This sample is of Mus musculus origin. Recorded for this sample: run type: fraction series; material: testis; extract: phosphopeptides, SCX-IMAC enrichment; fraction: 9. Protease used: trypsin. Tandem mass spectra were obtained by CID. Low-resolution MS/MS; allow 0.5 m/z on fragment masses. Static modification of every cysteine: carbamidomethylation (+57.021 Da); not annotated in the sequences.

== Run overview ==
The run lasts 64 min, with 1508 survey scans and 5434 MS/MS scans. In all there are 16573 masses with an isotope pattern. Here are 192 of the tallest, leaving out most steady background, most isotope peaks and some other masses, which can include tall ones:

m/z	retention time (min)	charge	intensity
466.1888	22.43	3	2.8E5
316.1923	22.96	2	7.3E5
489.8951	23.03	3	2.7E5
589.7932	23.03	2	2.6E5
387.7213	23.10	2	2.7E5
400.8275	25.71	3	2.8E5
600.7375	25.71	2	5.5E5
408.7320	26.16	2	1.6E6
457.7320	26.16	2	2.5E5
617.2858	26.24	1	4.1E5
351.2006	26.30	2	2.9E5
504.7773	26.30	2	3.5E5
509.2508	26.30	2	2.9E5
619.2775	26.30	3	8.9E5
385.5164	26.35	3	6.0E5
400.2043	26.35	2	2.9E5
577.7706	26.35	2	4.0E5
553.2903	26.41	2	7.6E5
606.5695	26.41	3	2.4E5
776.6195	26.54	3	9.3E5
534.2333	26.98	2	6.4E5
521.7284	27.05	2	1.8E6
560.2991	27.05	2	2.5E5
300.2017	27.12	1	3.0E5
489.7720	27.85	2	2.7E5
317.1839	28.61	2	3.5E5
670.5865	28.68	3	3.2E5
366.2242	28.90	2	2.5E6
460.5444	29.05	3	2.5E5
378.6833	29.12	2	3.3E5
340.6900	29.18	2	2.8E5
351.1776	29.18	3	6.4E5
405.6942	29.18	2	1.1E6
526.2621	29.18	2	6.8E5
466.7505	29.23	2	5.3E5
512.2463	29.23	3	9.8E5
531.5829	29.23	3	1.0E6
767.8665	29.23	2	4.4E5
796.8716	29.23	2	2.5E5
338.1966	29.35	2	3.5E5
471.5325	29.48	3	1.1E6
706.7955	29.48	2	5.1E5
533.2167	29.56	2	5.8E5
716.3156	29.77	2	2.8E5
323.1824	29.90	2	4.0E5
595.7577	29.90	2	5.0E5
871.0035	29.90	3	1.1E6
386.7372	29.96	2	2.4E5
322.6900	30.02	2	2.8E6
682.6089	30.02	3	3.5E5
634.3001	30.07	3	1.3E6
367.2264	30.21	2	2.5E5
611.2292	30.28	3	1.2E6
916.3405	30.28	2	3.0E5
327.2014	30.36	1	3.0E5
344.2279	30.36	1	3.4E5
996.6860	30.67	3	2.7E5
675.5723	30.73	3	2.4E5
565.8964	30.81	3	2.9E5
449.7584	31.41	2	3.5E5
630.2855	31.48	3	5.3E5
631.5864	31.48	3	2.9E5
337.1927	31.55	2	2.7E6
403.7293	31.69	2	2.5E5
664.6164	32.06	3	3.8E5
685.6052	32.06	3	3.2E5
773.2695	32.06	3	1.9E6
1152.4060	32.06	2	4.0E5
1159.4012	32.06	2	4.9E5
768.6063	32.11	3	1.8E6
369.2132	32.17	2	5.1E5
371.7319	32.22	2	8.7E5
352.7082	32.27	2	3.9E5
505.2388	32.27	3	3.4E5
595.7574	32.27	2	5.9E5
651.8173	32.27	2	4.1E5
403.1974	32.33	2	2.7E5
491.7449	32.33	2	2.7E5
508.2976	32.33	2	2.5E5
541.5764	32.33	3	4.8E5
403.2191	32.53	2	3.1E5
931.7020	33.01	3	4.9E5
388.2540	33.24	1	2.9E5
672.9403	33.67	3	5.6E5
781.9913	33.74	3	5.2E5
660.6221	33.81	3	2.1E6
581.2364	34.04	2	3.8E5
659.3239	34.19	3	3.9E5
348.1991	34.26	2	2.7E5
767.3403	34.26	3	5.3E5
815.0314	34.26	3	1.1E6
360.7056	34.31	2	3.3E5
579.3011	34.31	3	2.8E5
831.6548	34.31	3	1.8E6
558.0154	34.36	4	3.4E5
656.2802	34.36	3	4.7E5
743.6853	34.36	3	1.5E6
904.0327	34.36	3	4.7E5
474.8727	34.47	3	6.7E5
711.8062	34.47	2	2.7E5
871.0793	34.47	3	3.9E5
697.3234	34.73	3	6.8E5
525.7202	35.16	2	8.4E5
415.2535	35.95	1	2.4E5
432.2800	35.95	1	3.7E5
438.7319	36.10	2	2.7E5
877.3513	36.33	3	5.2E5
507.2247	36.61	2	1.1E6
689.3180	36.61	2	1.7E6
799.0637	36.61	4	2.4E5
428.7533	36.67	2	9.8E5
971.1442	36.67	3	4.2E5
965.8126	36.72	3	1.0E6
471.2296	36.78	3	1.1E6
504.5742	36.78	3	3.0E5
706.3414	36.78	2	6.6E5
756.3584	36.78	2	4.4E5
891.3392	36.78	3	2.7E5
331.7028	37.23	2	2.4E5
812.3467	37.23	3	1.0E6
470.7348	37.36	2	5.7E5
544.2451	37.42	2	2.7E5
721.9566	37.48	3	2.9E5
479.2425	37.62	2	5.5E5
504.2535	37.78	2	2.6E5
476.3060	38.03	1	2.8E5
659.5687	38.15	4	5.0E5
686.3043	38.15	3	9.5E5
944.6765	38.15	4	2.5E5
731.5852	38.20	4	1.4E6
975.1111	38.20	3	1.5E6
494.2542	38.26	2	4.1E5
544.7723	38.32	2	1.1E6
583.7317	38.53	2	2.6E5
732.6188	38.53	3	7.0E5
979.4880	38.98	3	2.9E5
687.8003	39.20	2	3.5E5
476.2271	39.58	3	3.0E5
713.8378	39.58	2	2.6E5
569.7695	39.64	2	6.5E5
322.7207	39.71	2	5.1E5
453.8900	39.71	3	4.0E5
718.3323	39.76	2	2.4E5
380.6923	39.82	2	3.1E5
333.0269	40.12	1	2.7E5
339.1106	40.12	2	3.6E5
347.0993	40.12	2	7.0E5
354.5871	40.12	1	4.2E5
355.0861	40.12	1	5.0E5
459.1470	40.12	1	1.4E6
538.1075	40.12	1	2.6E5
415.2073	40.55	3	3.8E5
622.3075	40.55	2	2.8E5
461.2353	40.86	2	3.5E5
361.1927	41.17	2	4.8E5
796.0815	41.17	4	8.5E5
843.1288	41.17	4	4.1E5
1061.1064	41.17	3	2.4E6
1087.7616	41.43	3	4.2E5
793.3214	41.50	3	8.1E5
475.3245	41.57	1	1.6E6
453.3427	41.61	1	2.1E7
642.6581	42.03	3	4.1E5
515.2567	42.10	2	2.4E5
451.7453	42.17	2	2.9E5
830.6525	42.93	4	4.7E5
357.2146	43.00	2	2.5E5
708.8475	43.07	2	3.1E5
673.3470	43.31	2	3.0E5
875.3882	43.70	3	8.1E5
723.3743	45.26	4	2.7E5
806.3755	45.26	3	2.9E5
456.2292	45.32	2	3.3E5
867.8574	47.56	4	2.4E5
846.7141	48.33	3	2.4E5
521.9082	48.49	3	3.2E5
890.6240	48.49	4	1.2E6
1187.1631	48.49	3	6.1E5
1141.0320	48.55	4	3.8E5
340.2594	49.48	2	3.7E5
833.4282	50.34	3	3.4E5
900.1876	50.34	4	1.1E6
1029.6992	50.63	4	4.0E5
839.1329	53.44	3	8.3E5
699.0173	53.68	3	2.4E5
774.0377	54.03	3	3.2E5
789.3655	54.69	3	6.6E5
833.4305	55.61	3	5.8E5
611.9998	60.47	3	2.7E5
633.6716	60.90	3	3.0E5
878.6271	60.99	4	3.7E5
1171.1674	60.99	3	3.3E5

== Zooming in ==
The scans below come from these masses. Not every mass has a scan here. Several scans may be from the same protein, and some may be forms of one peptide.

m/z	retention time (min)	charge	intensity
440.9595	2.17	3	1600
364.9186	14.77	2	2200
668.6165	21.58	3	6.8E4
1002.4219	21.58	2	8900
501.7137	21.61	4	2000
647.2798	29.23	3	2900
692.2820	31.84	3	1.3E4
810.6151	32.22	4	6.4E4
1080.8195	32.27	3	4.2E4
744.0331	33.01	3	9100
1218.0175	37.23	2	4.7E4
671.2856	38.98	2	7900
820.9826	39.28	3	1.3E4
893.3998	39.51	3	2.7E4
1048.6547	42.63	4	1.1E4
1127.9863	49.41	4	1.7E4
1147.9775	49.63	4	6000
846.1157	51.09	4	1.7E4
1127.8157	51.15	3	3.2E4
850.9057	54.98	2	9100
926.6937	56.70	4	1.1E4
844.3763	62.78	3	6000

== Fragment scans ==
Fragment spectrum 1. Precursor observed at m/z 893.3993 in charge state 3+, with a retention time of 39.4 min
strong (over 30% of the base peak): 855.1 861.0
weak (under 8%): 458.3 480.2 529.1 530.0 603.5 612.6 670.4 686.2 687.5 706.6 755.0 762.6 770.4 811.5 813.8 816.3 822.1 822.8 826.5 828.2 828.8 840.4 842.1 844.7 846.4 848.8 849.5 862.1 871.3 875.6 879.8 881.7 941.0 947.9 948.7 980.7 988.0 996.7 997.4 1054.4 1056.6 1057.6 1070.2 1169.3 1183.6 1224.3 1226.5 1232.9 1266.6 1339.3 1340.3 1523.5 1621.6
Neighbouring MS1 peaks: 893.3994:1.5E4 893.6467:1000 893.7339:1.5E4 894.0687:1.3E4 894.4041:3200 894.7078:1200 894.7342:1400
Annotated peaks:
1339.3  y12
996.7  y19^2+
1232.9  y23^2+
822.1  y23^3+
686.2  b6
1169.3  b11
881.7  y17-18^2+
947.9  y19-98^2+
988.0  y19-18^2+
855.1  b17-98^2+
861.0  prec-98^3+
1340.3  y12 isotope
Best candidate: ITVEKDPDSALGIS(ph)DGETS(ph)PSSKGK - likely / ITVEKDPDSALGIS(ph)DGETSPSS(ph)KGK - unlikely / ITVEKDPDSALGIS(ph)DGETSPS(ph)SKGK - unlikely
Positional isomers that this scan does not fully resolve.
Protein: Cordon-bleu protein-like 1 (Cobll1, Q3UMF0)

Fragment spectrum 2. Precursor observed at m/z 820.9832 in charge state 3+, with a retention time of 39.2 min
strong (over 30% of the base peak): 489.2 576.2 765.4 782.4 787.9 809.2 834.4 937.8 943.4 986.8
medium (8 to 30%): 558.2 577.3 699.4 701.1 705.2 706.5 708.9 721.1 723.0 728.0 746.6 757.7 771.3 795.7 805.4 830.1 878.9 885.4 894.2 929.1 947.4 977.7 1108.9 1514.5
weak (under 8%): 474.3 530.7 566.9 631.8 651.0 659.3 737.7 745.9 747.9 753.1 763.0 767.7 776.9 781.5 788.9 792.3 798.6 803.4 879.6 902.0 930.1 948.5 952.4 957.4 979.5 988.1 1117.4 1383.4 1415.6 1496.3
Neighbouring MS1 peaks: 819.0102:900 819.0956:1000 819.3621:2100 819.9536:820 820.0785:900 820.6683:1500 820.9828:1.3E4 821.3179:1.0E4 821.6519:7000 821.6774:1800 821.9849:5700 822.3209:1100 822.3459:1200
Annotated peaks:
489.2  y4
576.2  y5
705.2  y6
834.4  y7
947.4  y8
474.3  y8^2+
530.7  y9^2+
631.8  y11^2+
902.0  y15^2+
659.3  b5
701.1  b11^2+
1514.5  b12
757.7  b12^2+
878.9  b14^2+
943.4  b15^2+
986.8  b16^2+
558.2  y5-18
957.4  y16-18^2+
1117.4  y19-98^2+
1383.4  b11-18
708.9  b12-98^2+
765.4  b13-98^2+
805.4  b13-18^2+
830.1  b14-98^2+
937.8  b16-98^2+
787.9  prec-98^3+
577.3  y5 isotope
948.5  y8 isotope
Best candidate: EREDES(ph)EDESDILEESPCGR - likely / EREDESEDES(ph)DILEESPCGR - unlikely
Positional isomers that this scan does not fully resolve.
Protein: Nuclear receptor-binding protein 2 (Nrbp2, Q91V36)

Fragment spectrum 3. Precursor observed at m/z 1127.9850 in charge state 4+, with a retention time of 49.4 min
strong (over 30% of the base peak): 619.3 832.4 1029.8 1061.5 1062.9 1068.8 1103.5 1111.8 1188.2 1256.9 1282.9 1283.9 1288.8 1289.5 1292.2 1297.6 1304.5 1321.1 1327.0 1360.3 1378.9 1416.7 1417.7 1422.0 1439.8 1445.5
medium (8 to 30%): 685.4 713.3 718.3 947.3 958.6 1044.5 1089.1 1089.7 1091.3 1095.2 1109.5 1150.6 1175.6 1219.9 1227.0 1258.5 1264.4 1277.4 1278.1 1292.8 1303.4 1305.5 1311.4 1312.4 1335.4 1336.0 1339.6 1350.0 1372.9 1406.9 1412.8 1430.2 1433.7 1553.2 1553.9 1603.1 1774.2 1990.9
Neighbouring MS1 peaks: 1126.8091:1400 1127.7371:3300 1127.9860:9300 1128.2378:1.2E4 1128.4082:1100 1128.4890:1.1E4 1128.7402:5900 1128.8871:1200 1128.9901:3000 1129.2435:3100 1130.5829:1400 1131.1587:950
Annotated peaks:
619.3  y5
718.3  y6
832.4  y7
947.3  y8
1061.5  y9
1175.6  y10
1304.5  y11
1430.2  y24^2+
1029.8  y26^3+
1416.7  y38^3+
1553.2  b28^2+
1603.1  b29^2+
1188.2  b32^3+
1297.6  b35^3+
1422.0  b38^3+
1044.5  y9-17
1339.6  b25-18^2+
1553.9  b29-98^2+
1111.8  b21^2+ or b30^3+
1327.0  y35^3+ or y36-98^3+
1378.9  y37^3+ or b37^3+
1103.5  prec-98^4+
1305.5  y11 isotope
Best candidate: MENGVLGNALEGVHVEEEEGEKTEDES(ph)LVENNDNVDEEAR isolated at M+1 - possible / MENGVLGNALEGVHVEEEEGEKT(ph)EDESLVENNDNVDEEAR isolated at M+1 - unlikely / MEN(deam)GVLGNALEGVHVEEEEGEKT(ph)EDESLVENNDNVDEEAR - unlikely
Protein: Nuclear autoantigenic sperm protein (Nasp, Q99MD9)

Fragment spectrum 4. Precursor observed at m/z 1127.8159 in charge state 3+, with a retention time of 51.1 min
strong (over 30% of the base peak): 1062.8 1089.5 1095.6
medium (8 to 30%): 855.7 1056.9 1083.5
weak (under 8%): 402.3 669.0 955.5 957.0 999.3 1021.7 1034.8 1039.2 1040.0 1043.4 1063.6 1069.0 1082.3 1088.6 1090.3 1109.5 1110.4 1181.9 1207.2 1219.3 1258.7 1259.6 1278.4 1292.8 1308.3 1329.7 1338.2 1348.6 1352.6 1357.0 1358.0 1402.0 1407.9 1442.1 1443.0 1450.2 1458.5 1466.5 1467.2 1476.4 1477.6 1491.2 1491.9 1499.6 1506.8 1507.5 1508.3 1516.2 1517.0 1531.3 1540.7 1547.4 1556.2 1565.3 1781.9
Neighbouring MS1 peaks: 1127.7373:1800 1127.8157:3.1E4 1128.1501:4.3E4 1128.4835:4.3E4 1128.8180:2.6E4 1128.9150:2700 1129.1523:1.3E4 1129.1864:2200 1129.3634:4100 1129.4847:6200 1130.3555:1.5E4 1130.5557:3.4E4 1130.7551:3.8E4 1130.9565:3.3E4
Annotated peaks: nothing assigned
Best candidate: not identified

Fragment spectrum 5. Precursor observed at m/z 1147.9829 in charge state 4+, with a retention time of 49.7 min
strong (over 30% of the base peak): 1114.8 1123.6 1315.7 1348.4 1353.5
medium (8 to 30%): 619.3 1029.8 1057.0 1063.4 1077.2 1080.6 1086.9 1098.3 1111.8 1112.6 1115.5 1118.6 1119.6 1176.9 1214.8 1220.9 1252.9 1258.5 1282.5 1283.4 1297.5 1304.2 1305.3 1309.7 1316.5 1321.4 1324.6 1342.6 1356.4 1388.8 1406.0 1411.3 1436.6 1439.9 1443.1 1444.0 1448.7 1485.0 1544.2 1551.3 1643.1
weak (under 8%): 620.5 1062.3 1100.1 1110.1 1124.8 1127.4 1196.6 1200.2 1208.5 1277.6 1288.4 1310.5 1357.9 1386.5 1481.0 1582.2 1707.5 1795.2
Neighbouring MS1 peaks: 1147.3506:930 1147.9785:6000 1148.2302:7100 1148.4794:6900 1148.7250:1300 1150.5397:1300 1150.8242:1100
Annotated peaks:
619.3  y5
1119.6  y18^2+
1795.2  y30^2+
1315.7  y34^3+
1353.5  y35^3+
1388.8  b25^2+
1643.1  b29^2+
1707.5  b30^2+
1214.8  b32^3+
1544.2  b28-98^2+
1123.6  prec-98^4+
620.5  y5 isotope
Best candidate: MENGVLGNALEGVHVEEEEGEKT(ph)EDES(ph)LVENNDNVDEEAR isolated at M+1 - unlikely / MEN(deam)GVLGNALEGVHVEEEEGEKT(ph)EDES(ph)LVENNDNVDEEAR - unlikely / MENGVLGNALEGVHVEEEEGEKT(ph)EDES(ph)LVENN(deam)DNVDEEAR - unlikely
Either deamidation, or the instrument picked a heavier isotope.
Protein: Nuclear autoantigenic sperm protein (Nasp, Q99MD9), if the peptide is right

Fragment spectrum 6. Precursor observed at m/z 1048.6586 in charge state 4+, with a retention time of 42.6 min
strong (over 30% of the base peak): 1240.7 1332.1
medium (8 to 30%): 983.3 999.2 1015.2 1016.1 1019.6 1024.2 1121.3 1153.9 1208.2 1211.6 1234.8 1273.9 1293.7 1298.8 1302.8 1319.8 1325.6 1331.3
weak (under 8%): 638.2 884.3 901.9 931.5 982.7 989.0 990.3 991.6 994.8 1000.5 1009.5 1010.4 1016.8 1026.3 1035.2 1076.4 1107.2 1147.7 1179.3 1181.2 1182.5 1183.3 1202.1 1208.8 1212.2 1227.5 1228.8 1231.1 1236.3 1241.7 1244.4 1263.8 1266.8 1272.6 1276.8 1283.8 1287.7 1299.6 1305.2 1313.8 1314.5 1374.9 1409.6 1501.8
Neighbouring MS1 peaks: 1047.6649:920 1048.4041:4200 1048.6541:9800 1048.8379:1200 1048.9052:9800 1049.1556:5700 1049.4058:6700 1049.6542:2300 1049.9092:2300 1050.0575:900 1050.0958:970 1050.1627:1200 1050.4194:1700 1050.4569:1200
Annotated peaks:
1293.7  y20^2+
999.2  y23^3+
1121.3  y26^3+
1153.9  y27^3+
1211.6  y29^3+
1240.7  y30^3+
1273.9  y31^3+
1302.8  y32^3+
983.3  b18^2+
1244.4  y20-98^2+
1287.7  b23-98^2+
1409.6  b25-98^2+
1024.2  prec-98^4+
Best candidate: VVSSVSSSPHQTMDYDDEET(ph)DS(ph)DEDIRETYGYDMK isolated at M+1 - unlikely / VVSSVSSS(ph)PHQTMDYDDEETDS(ph)DEDIRETYGYDMK isolated at M+1 - unlikely / VVSSVSSSPHQTMDYDDEETDS(ph)DEDIRET(ph)YGYDMK isolated at M+1 - unlikely
Positional isomers that this scan does not fully resolve.
Protein: Lysine-specific demethylase 5A (Kdm5a, Q3UXZ9), if the peptide is right

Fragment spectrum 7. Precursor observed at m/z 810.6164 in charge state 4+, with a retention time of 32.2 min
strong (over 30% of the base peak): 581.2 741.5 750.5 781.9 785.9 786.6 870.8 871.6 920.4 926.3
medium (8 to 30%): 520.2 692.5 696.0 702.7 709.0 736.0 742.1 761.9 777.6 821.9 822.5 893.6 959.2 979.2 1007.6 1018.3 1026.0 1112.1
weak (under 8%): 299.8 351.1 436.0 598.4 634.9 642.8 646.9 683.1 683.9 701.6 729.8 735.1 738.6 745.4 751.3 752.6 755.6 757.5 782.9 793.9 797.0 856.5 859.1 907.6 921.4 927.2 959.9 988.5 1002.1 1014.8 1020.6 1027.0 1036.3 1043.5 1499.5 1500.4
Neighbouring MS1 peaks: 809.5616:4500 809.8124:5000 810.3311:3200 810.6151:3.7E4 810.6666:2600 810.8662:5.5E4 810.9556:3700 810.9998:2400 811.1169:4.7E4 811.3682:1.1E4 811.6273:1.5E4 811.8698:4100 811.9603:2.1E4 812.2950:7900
Annotated peaks:
299.8  y5^2+
520.2  y9^2+
696.0  y12^2+
793.9  y14^2+
822.5  y15^2+
870.8  y16^2+
581.2  y16^3+
979.2  y18^2+
926.3  y26^3+
959.2  y27^3+
1007.6  y29^3+
1018.3  b10
1499.5  b15
750.5  b15^2+
646.9  y12-98^2+
821.9  y16-98^2+
893.6  y26-98^3+
920.4  b10-98
701.6  b15-98^2+
709.0  y21-98^3+ or y20^3+
741.5  y21^3+ or b15-18^2+
785.9  prec-98^4+
921.4  b10-98 isotope
1500.4  b15 isotope
Best candidate: YGGSVGSRSS(ph)PPATDPGPVPSS(ph)PSQEPPTKR - unlikely / YGGS(ph)VGSRSSPPATDPGPVPSS(ph)PSQEPPTKR - unlikely / YGGSVGS(ph)RSSPPATDPGPVPSS(ph)PSQEPPTKR - unlikely / YGGSVGSRS(ph)SPPATDPGPVPSS(ph)PSQEPPTKR - unlikely
Positional isomers that this scan does not fully resolve.
Protein: UBX domain-containing protein 1 (Ubxn1, Q922Y1), if the peptide is right

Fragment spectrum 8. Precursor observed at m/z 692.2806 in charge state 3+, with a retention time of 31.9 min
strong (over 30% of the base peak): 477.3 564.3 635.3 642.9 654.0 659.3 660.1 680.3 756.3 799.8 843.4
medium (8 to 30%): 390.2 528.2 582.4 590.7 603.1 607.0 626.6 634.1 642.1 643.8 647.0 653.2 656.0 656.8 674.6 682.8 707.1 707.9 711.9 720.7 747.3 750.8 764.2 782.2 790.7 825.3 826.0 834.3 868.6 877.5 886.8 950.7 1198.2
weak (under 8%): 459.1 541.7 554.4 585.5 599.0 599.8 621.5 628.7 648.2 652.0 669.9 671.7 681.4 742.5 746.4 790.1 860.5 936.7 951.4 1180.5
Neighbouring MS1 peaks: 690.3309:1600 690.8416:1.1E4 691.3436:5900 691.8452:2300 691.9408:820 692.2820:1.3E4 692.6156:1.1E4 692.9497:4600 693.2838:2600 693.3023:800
Annotated peaks:
390.2  y3
477.3  y4
564.3  y5
635.3  y6
877.5  y8
782.2  b7
599.8  b11^2+
720.7  b13^2+
756.3  b14^2+
799.8  b15^2+
843.4  b16^2+
886.8  b17^2+
951.4  b18^2+
459.1  y4-18
746.4  y7-18
590.7  b11-18^2+
671.7  b13-98^2+
711.9  b13-18^2+
750.8  b15-98^2+
834.3  b16-18^2+
747.3  y7-17 or b14-18^2+
764.2  b7-18 or y7
659.3  prec-98^3+
Best candidate: GGDRNS(ph)DDDSVLEASSSQR - probable / GGDRNSDDDS(ph)VLEASSSQR - unlikely
Positional isomers that this scan does not fully resolve.
Protein: Fibrosin-like 1 (Fbrsl1, E9Q9T0)

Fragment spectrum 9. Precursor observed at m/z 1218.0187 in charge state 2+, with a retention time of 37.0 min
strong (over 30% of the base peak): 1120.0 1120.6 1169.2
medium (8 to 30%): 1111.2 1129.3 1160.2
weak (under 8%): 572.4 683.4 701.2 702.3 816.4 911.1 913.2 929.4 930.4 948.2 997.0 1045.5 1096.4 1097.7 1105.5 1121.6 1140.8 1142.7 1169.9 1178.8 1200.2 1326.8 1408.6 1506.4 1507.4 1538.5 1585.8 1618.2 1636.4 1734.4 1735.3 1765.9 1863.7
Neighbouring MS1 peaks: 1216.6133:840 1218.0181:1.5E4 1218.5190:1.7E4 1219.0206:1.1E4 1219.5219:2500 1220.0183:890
Annotated peaks:
701.2  y6
929.4  y8
1326.8  y12
1506.4  b14
1734.4  b16
683.4  y6-18
997.0  y18-98^2+
1636.4  b16-98
1169.2  prec-98^2+
702.3  y6 isotope
1507.4  b14 isotope
1735.3  b16 isotope
Best candidate: GSAEGS(ph)S(ph)DEEGKLVIDEPAKEK - possible / GS(ph)AEGSS(ph)DEEGKLVIDEPAKEK - unlikely / GS(ph)AEGS(ph)SDEEGKLVIDEPAKEK - unlikely
Positional isomers that this scan does not fully resolve.
Protein: Hepatoma-derived growth factor (Hdgf, P51859)

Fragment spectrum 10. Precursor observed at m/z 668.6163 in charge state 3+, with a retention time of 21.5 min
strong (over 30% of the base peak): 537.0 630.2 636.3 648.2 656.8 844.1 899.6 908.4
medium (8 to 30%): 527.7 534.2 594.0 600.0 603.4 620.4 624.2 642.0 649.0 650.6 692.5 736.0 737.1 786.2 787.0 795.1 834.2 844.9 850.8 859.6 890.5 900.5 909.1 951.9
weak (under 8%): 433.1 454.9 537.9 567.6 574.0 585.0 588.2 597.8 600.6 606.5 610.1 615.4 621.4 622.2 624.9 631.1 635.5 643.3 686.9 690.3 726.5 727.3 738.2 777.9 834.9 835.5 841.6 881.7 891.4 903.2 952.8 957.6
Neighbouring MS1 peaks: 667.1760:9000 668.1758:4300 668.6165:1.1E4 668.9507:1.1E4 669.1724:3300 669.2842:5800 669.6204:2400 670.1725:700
Annotated peaks:
537.0  y10^2+
620.4  y11^2+
692.5  y13^2+
736.0  y14^2+
786.2  y15^2+
844.1  y16^2+
908.4  y17^2+
951.9  y18^2+
534.2  b5
686.9  y14-98^2+
795.1  y16-98^2+
859.6  y17-98^2+
690.3  b7-18
726.5  b14-98^2+
600.0  y12-98^2+ or y17-18^3+
636.3  prec-98^3+
Best candidate: TSEDTSSGS(ph)PPKKS(ph)PGGPK - probable / TSEDTSS(ph)GSPPKKS(ph)PGGPK - unlikely
Positional isomers that this scan does not fully resolve.
Protein: Apoptosis inhibitor 5 (Api5, O35841)

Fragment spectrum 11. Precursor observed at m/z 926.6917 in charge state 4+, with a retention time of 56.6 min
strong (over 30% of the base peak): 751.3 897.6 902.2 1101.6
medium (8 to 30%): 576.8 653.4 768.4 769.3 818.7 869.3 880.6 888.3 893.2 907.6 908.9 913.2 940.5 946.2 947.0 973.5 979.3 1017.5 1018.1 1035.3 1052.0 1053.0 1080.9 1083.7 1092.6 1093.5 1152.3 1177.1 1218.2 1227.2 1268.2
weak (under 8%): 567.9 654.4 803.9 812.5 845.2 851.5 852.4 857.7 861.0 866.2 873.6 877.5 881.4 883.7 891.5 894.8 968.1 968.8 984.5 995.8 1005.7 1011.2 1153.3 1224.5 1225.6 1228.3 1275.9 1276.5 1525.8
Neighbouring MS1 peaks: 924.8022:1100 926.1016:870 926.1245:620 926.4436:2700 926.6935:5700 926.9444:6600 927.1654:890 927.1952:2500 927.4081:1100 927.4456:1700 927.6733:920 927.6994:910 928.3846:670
Annotated peaks:
653.4  y5
768.4  y6
576.8  y10^2+
946.2  b17^2+
1101.6  b20^2+
979.3  b27^3+
1092.6  b20-18^2+
1227.2  b23-98^2+
751.3  y13^2+ or y6-17
818.7  b14^2+ or b23-98^3+
1017.5  b29-98^3+ or b28^3+
902.2  prec-98^4+
654.4  y5 isotope
769.3  y6 isotope
Best candidate: ES(ph)QLAHIKDEPPPLSPAPLTPAT(ph)PSSLDPFFSR isolated at M+1 - unlikely / ESQLAHIKDEPPPLS(ph)PAPLTPAT(ph)PSSLDPFFSR isolated at M+1 - unlikely / ES(ph)QLAHIKDEPPPLSPAPLT(ph)PATPSSLDPFFSR isolated at M+1 - unlikely / ES(ph)QLAHIKDEPPPLS(ph)PAPLTPATPSSLDPFFSR isolated at M+1 - unlikely
Positional isomers that this scan does not fully resolve.
Protein: E3 ubiquitin-protein ligase HUWE1 (Huwe1, Q7TMY8), if the peptide is right

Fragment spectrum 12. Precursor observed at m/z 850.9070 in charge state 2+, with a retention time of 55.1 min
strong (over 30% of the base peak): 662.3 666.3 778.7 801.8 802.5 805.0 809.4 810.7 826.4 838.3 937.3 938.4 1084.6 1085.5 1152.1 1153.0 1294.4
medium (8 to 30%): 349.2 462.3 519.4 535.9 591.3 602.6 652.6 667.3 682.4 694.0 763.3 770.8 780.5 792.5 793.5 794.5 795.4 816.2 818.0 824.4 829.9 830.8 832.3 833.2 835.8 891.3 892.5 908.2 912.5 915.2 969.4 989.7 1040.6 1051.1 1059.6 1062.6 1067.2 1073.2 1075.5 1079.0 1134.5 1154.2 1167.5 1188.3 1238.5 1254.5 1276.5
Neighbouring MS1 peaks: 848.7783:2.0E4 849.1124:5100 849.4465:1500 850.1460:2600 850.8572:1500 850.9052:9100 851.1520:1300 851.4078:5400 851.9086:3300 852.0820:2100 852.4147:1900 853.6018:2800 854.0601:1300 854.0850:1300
Annotated peaks:
349.2  y3
462.3  y4
591.3  y5
662.3  y6
809.4  y7
937.3  y8
1084.6  y9
1294.4  y11
519.4  b5-98
666.3  b6-98
801.8  prec-98^2+
667.3  b6-98 isotope
938.4  y8 isotope
1085.5  y9 isotope
Best candidate: (pyro)-QKS(ph)PLFQFAEISSR - confident
Protein: HMG box transcription factor BBX (Bbx, Q8VBW5)

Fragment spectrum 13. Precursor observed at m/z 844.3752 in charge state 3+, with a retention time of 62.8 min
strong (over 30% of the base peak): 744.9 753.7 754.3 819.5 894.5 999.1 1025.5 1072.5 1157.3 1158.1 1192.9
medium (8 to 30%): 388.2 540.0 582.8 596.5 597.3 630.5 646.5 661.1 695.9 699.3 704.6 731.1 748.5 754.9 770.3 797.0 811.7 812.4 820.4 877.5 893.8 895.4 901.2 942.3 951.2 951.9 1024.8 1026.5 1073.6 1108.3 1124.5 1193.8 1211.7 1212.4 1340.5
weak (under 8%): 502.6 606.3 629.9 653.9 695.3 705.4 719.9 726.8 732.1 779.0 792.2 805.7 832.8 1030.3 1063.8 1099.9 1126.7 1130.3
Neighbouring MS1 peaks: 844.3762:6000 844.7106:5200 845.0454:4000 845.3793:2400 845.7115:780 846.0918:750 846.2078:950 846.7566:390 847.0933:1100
Annotated peaks:
388.2  y4
630.5  y6
894.5  y8
1025.5  y9
1124.5  y10
1211.7  y11
606.3  y11^2+
1340.5  y12
540.0  b8^2+
596.5  b9^2+
661.1  b10^2+
753.7  b12^2+
819.5  b13^2+
901.2  b14^2+
951.2  b15^2+
1072.5  b17^2+
1157.3  b19^2+
1192.9  b20^2+
695.3  b11-18^2+
744.9  b12-18^2+
770.3  b13-98^2+
942.3  b15-18^2+
999.1  b16-18^2+
704.6  b11^2+ or b12-98^2+
1108.3  b18^2+ or b19-98^2+
811.7  prec-98^3+
895.4  y8 isotope
1026.5  y9 isotope
Best candidate: KRQSS(ph)ES(ph)DIESVMYTIEAVAK - unlikely / KRQS(ph)SES(ph)DIESVMYTIEAVAK - unlikely / KRQS(ph)S(ph)ESDIESVMYTIEAVAK - unlikely
Positional isomers that this scan does not fully resolve.
Protein: HMG box transcription factor BBX (Bbx, Q8VBW5)

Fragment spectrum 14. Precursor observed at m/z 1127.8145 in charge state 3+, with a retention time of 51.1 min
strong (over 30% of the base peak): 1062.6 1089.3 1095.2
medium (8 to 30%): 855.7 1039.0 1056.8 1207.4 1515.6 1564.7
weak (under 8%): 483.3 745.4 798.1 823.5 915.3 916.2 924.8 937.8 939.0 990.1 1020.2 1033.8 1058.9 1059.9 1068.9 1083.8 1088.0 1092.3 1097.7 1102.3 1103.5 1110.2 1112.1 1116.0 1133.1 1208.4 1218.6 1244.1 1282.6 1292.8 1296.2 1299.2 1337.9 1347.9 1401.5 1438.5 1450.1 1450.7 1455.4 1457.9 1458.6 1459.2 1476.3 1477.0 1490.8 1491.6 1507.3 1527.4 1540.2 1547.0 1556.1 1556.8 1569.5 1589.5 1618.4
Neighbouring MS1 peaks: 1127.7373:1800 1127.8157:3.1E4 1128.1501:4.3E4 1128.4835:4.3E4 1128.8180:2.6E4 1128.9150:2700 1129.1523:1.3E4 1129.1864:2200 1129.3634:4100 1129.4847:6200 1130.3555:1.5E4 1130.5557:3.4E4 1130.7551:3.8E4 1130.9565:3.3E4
Annotated peaks:
1218.6  y12
855.7  y17^2+
1088.0  y20^2+
1292.8  y23^2+
1564.7  y28^2+
1207.4  b10
1337.9  b23^2+
1540.2  b27^2+
1589.5  b28^2+
1618.4  b29^2+
1039.0  y20-98^2+
1515.6  y28-98^2+
1491.6  b27-98^2+
1095.2  prec-98^3+
1208.4  b10 isotope
Best candidate: RPNDADEYMDMS(ph)S(ph)PGSHLVVNQASFAVVGK - probable / RPNDADEYMDMS(ph)SPGS(ph)HLVVNQASFAVVGK - unlikely / RPNDADEYMDMSS(ph)PGS(ph)HLVVNQASFAVVGK - unlikely
Positional isomers that this scan does not fully resolve.
Protein: Mediator of DNA damage checkpoint protein 1 (Mdc1, Q5PSV9)

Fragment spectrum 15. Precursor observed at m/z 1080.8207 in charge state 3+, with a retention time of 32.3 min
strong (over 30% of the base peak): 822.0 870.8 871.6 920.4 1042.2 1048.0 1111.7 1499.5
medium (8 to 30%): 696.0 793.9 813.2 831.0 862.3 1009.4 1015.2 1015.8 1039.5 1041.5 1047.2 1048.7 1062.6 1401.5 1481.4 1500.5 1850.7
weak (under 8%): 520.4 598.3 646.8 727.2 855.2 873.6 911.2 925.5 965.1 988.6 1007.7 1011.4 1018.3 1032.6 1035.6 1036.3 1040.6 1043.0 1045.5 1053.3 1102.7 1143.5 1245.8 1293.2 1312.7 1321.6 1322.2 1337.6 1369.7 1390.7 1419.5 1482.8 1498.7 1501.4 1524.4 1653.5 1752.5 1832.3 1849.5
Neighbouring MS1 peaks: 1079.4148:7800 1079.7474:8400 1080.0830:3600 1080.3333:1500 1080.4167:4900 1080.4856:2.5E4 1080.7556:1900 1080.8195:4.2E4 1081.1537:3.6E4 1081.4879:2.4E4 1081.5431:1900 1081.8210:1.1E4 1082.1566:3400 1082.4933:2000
Annotated peaks:
727.2  y6
1039.5  y9
520.4  y9^2+
1390.7  y12
696.0  y12^2+
793.9  y14^2+
870.8  y16^2+
1111.7  y21^2+
1018.3  b10
1499.5  b15
1653.5  b17
646.8  y12-98^2+
1062.6  y21-98^2+
1102.7  y21-18^2+
920.4  b10-98
1401.5  b15-98
1498.7  b16-98
1312.7  b26-18^2+
1369.7  b28-98^2+
822.0  y16-98^2+ or y15^2+
862.3  y16-18^2+ or y16-17^2+
1481.4  y28^2+ or b15-18
1048.0  prec-98^3+
1040.6  y9 isotope
1500.5  b15 isotope
Best candidate: YGGSVGSRSS(ph)PPATDPGPVPSS(ph)PSQEPPTKR isolated at M+1 - unlikely / YGGS(ph)VGSRSSPPATDPGPVPSS(ph)PSQEPPTKR isolated at M+1 - unlikely / YGGSVGS(ph)RSSPPATDPGPVPSS(ph)PSQEPPTKR isolated at M+1 - unlikely / YGGSVGSRS(ph)SPPATDPGPVPSS(ph)PSQEPPTKR isolated at M+1 - unlikely
Positional isomers that this scan does not fully resolve.
Protein: UBX domain-containing protein 1 (Ubxn1, Q922Y1), if the peptide is right

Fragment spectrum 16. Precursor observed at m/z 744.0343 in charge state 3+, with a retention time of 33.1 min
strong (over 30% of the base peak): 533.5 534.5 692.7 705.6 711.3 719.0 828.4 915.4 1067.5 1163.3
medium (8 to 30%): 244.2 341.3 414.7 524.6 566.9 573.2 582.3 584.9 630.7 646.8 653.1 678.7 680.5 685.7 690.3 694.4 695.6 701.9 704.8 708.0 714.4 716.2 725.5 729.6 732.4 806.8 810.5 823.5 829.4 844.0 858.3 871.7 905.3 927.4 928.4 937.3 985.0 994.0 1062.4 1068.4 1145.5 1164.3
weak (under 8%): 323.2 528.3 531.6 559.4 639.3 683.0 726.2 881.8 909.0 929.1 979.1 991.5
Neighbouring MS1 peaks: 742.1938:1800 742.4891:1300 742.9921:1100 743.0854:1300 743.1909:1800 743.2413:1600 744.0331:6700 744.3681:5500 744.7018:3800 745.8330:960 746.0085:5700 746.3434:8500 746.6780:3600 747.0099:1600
Annotated peaks:
244.2  y2
828.4  y8
414.7  y8^2+
1067.5  y11
534.5  y11^2+
584.9  y12^2+
704.8  y15^2+
823.5  y17^2+
528.3  b6
991.5  b11
1062.4  b12
531.6  b12^2+
1163.3  b13
582.3  b13^2+
630.7  b14^2+
701.9  b16^2+
858.3  b19^2+
937.3  b21^2+
994.0  b22^2+
639.3  b8-17
1145.5  b13-18
533.5  b13-98^2+
573.2  b13-18^2+
692.7  b16-18^2+
985.0  b22-18^2+
711.3  prec-98^3+
829.4  y8 isotope
1068.4  y11 isotope
1164.3  b13 isotope
Best candidate: RAASAAGAS(ph)PAATPAAPESGTIPK - likely / RAAS(ph)AAGASPAATPAAPESGTIPK - unlikely
Positional isomers that this scan does not fully resolve.
Protein: Alkyldihydroxyacetonephosphate synthase, peroxisomal (Agps, Q8C0I1)

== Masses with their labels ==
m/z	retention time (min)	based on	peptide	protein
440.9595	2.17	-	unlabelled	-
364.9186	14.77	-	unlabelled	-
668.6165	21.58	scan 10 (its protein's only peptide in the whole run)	TSEDTSSGS(ph)PPKKS(ph)PGGPK (site uncertain)	Api5 (rests on one peptide)
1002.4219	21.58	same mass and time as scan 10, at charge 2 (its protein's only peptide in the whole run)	TSEDTSSGS(ph)PPKKS(ph)PGGPK (site uncertain)	Api5 (rests on one peptide)
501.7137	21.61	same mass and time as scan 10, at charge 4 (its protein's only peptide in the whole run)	TSEDTSSGS(ph)PPKKS(ph)PGGPK (site uncertain)	Api5 (rests on one peptide)
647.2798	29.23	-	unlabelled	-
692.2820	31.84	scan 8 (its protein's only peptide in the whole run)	GGDRNS(ph)DDDSVLEASSSQR (site uncertain)	Fbrsl1 (rests on one peptide)
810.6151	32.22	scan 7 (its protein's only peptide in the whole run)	YGGSVGSRSS(ph)PPATDPGPVPSS(ph)PSQEPPTKR (only a guess)	Ubxn1, if the peptide is right (rests on one peptide)
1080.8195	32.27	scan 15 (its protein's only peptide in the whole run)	YGGSVGSRSS(ph)PPATDPGPVPSS(ph)PSQEPPTKR isolated at M+1 (only a guess)	Ubxn1, if the peptide is right (rests on one peptide)
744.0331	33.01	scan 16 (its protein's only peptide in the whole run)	RAASAAGAS(ph)PAATPAAPESGTIPK (site uncertain)	Agps (rests on one peptide)
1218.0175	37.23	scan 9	GSAEGS(ph)S(ph)DEEGKLVIDEPAKEK (site uncertain)	Hdgf
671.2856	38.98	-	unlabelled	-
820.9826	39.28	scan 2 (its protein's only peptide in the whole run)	EREDES(ph)EDESDILEESPCGR (site uncertain)	Nrbp2 (rests on one peptide)
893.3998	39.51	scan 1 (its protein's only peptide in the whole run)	ITVEKDPDSALGIS(ph)DGETS(ph)PSSKGK (site uncertain)	Cobll1 (rests on one peptide)
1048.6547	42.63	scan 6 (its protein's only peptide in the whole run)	VVSSVSSSPHQTMDYDDEET(ph)DS(ph)DEDIRETYGYDMK isolated at M+1 (only a guess)	Kdm5a, if the peptide is right (rests on one peptide)
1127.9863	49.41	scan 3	MENGVLGNALEGVHVEEEEGEKTEDES(ph)LVENNDNVDEEAR isolated at M+1 (modification uncertain)	Nasp
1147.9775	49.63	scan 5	MENGVLGNALEGVHVEEEEGEKT(ph)EDES(ph)LVENNDNVDEEAR isolated at M+1 (only a guess)	Nasp, if the peptide is right
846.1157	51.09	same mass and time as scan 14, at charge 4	RPNDADEYMDMS(ph)S(ph)PGSHLVVNQASFAVVGK (site uncertain)	Mdc1
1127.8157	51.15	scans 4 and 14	RPNDADEYMDMS(ph)S(ph)PGSHLVVNQASFAVVGK (site uncertain)	Mdc1
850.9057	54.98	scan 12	(pyro)-QKS(ph)PLFQFAEISSR	Bbx
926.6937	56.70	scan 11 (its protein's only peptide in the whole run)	ES(ph)QLAHIKDEPPPLSPAPLTPAT(ph)PSSLDPFFSR isolated at M+1 (only a guess)	Huwe1, if the peptide is right (rests on one peptide)
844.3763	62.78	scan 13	KRQSS(ph)ES(ph)DIESVMYTIEAVAK (site uncertain)	Bbx

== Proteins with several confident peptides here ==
- Scans 12 and 13: 2 peptides of HMG box transcription factor BBX (Bbx, Q8VBW5). These scans cover residues 240-253 and 473-493 of its 907 residues.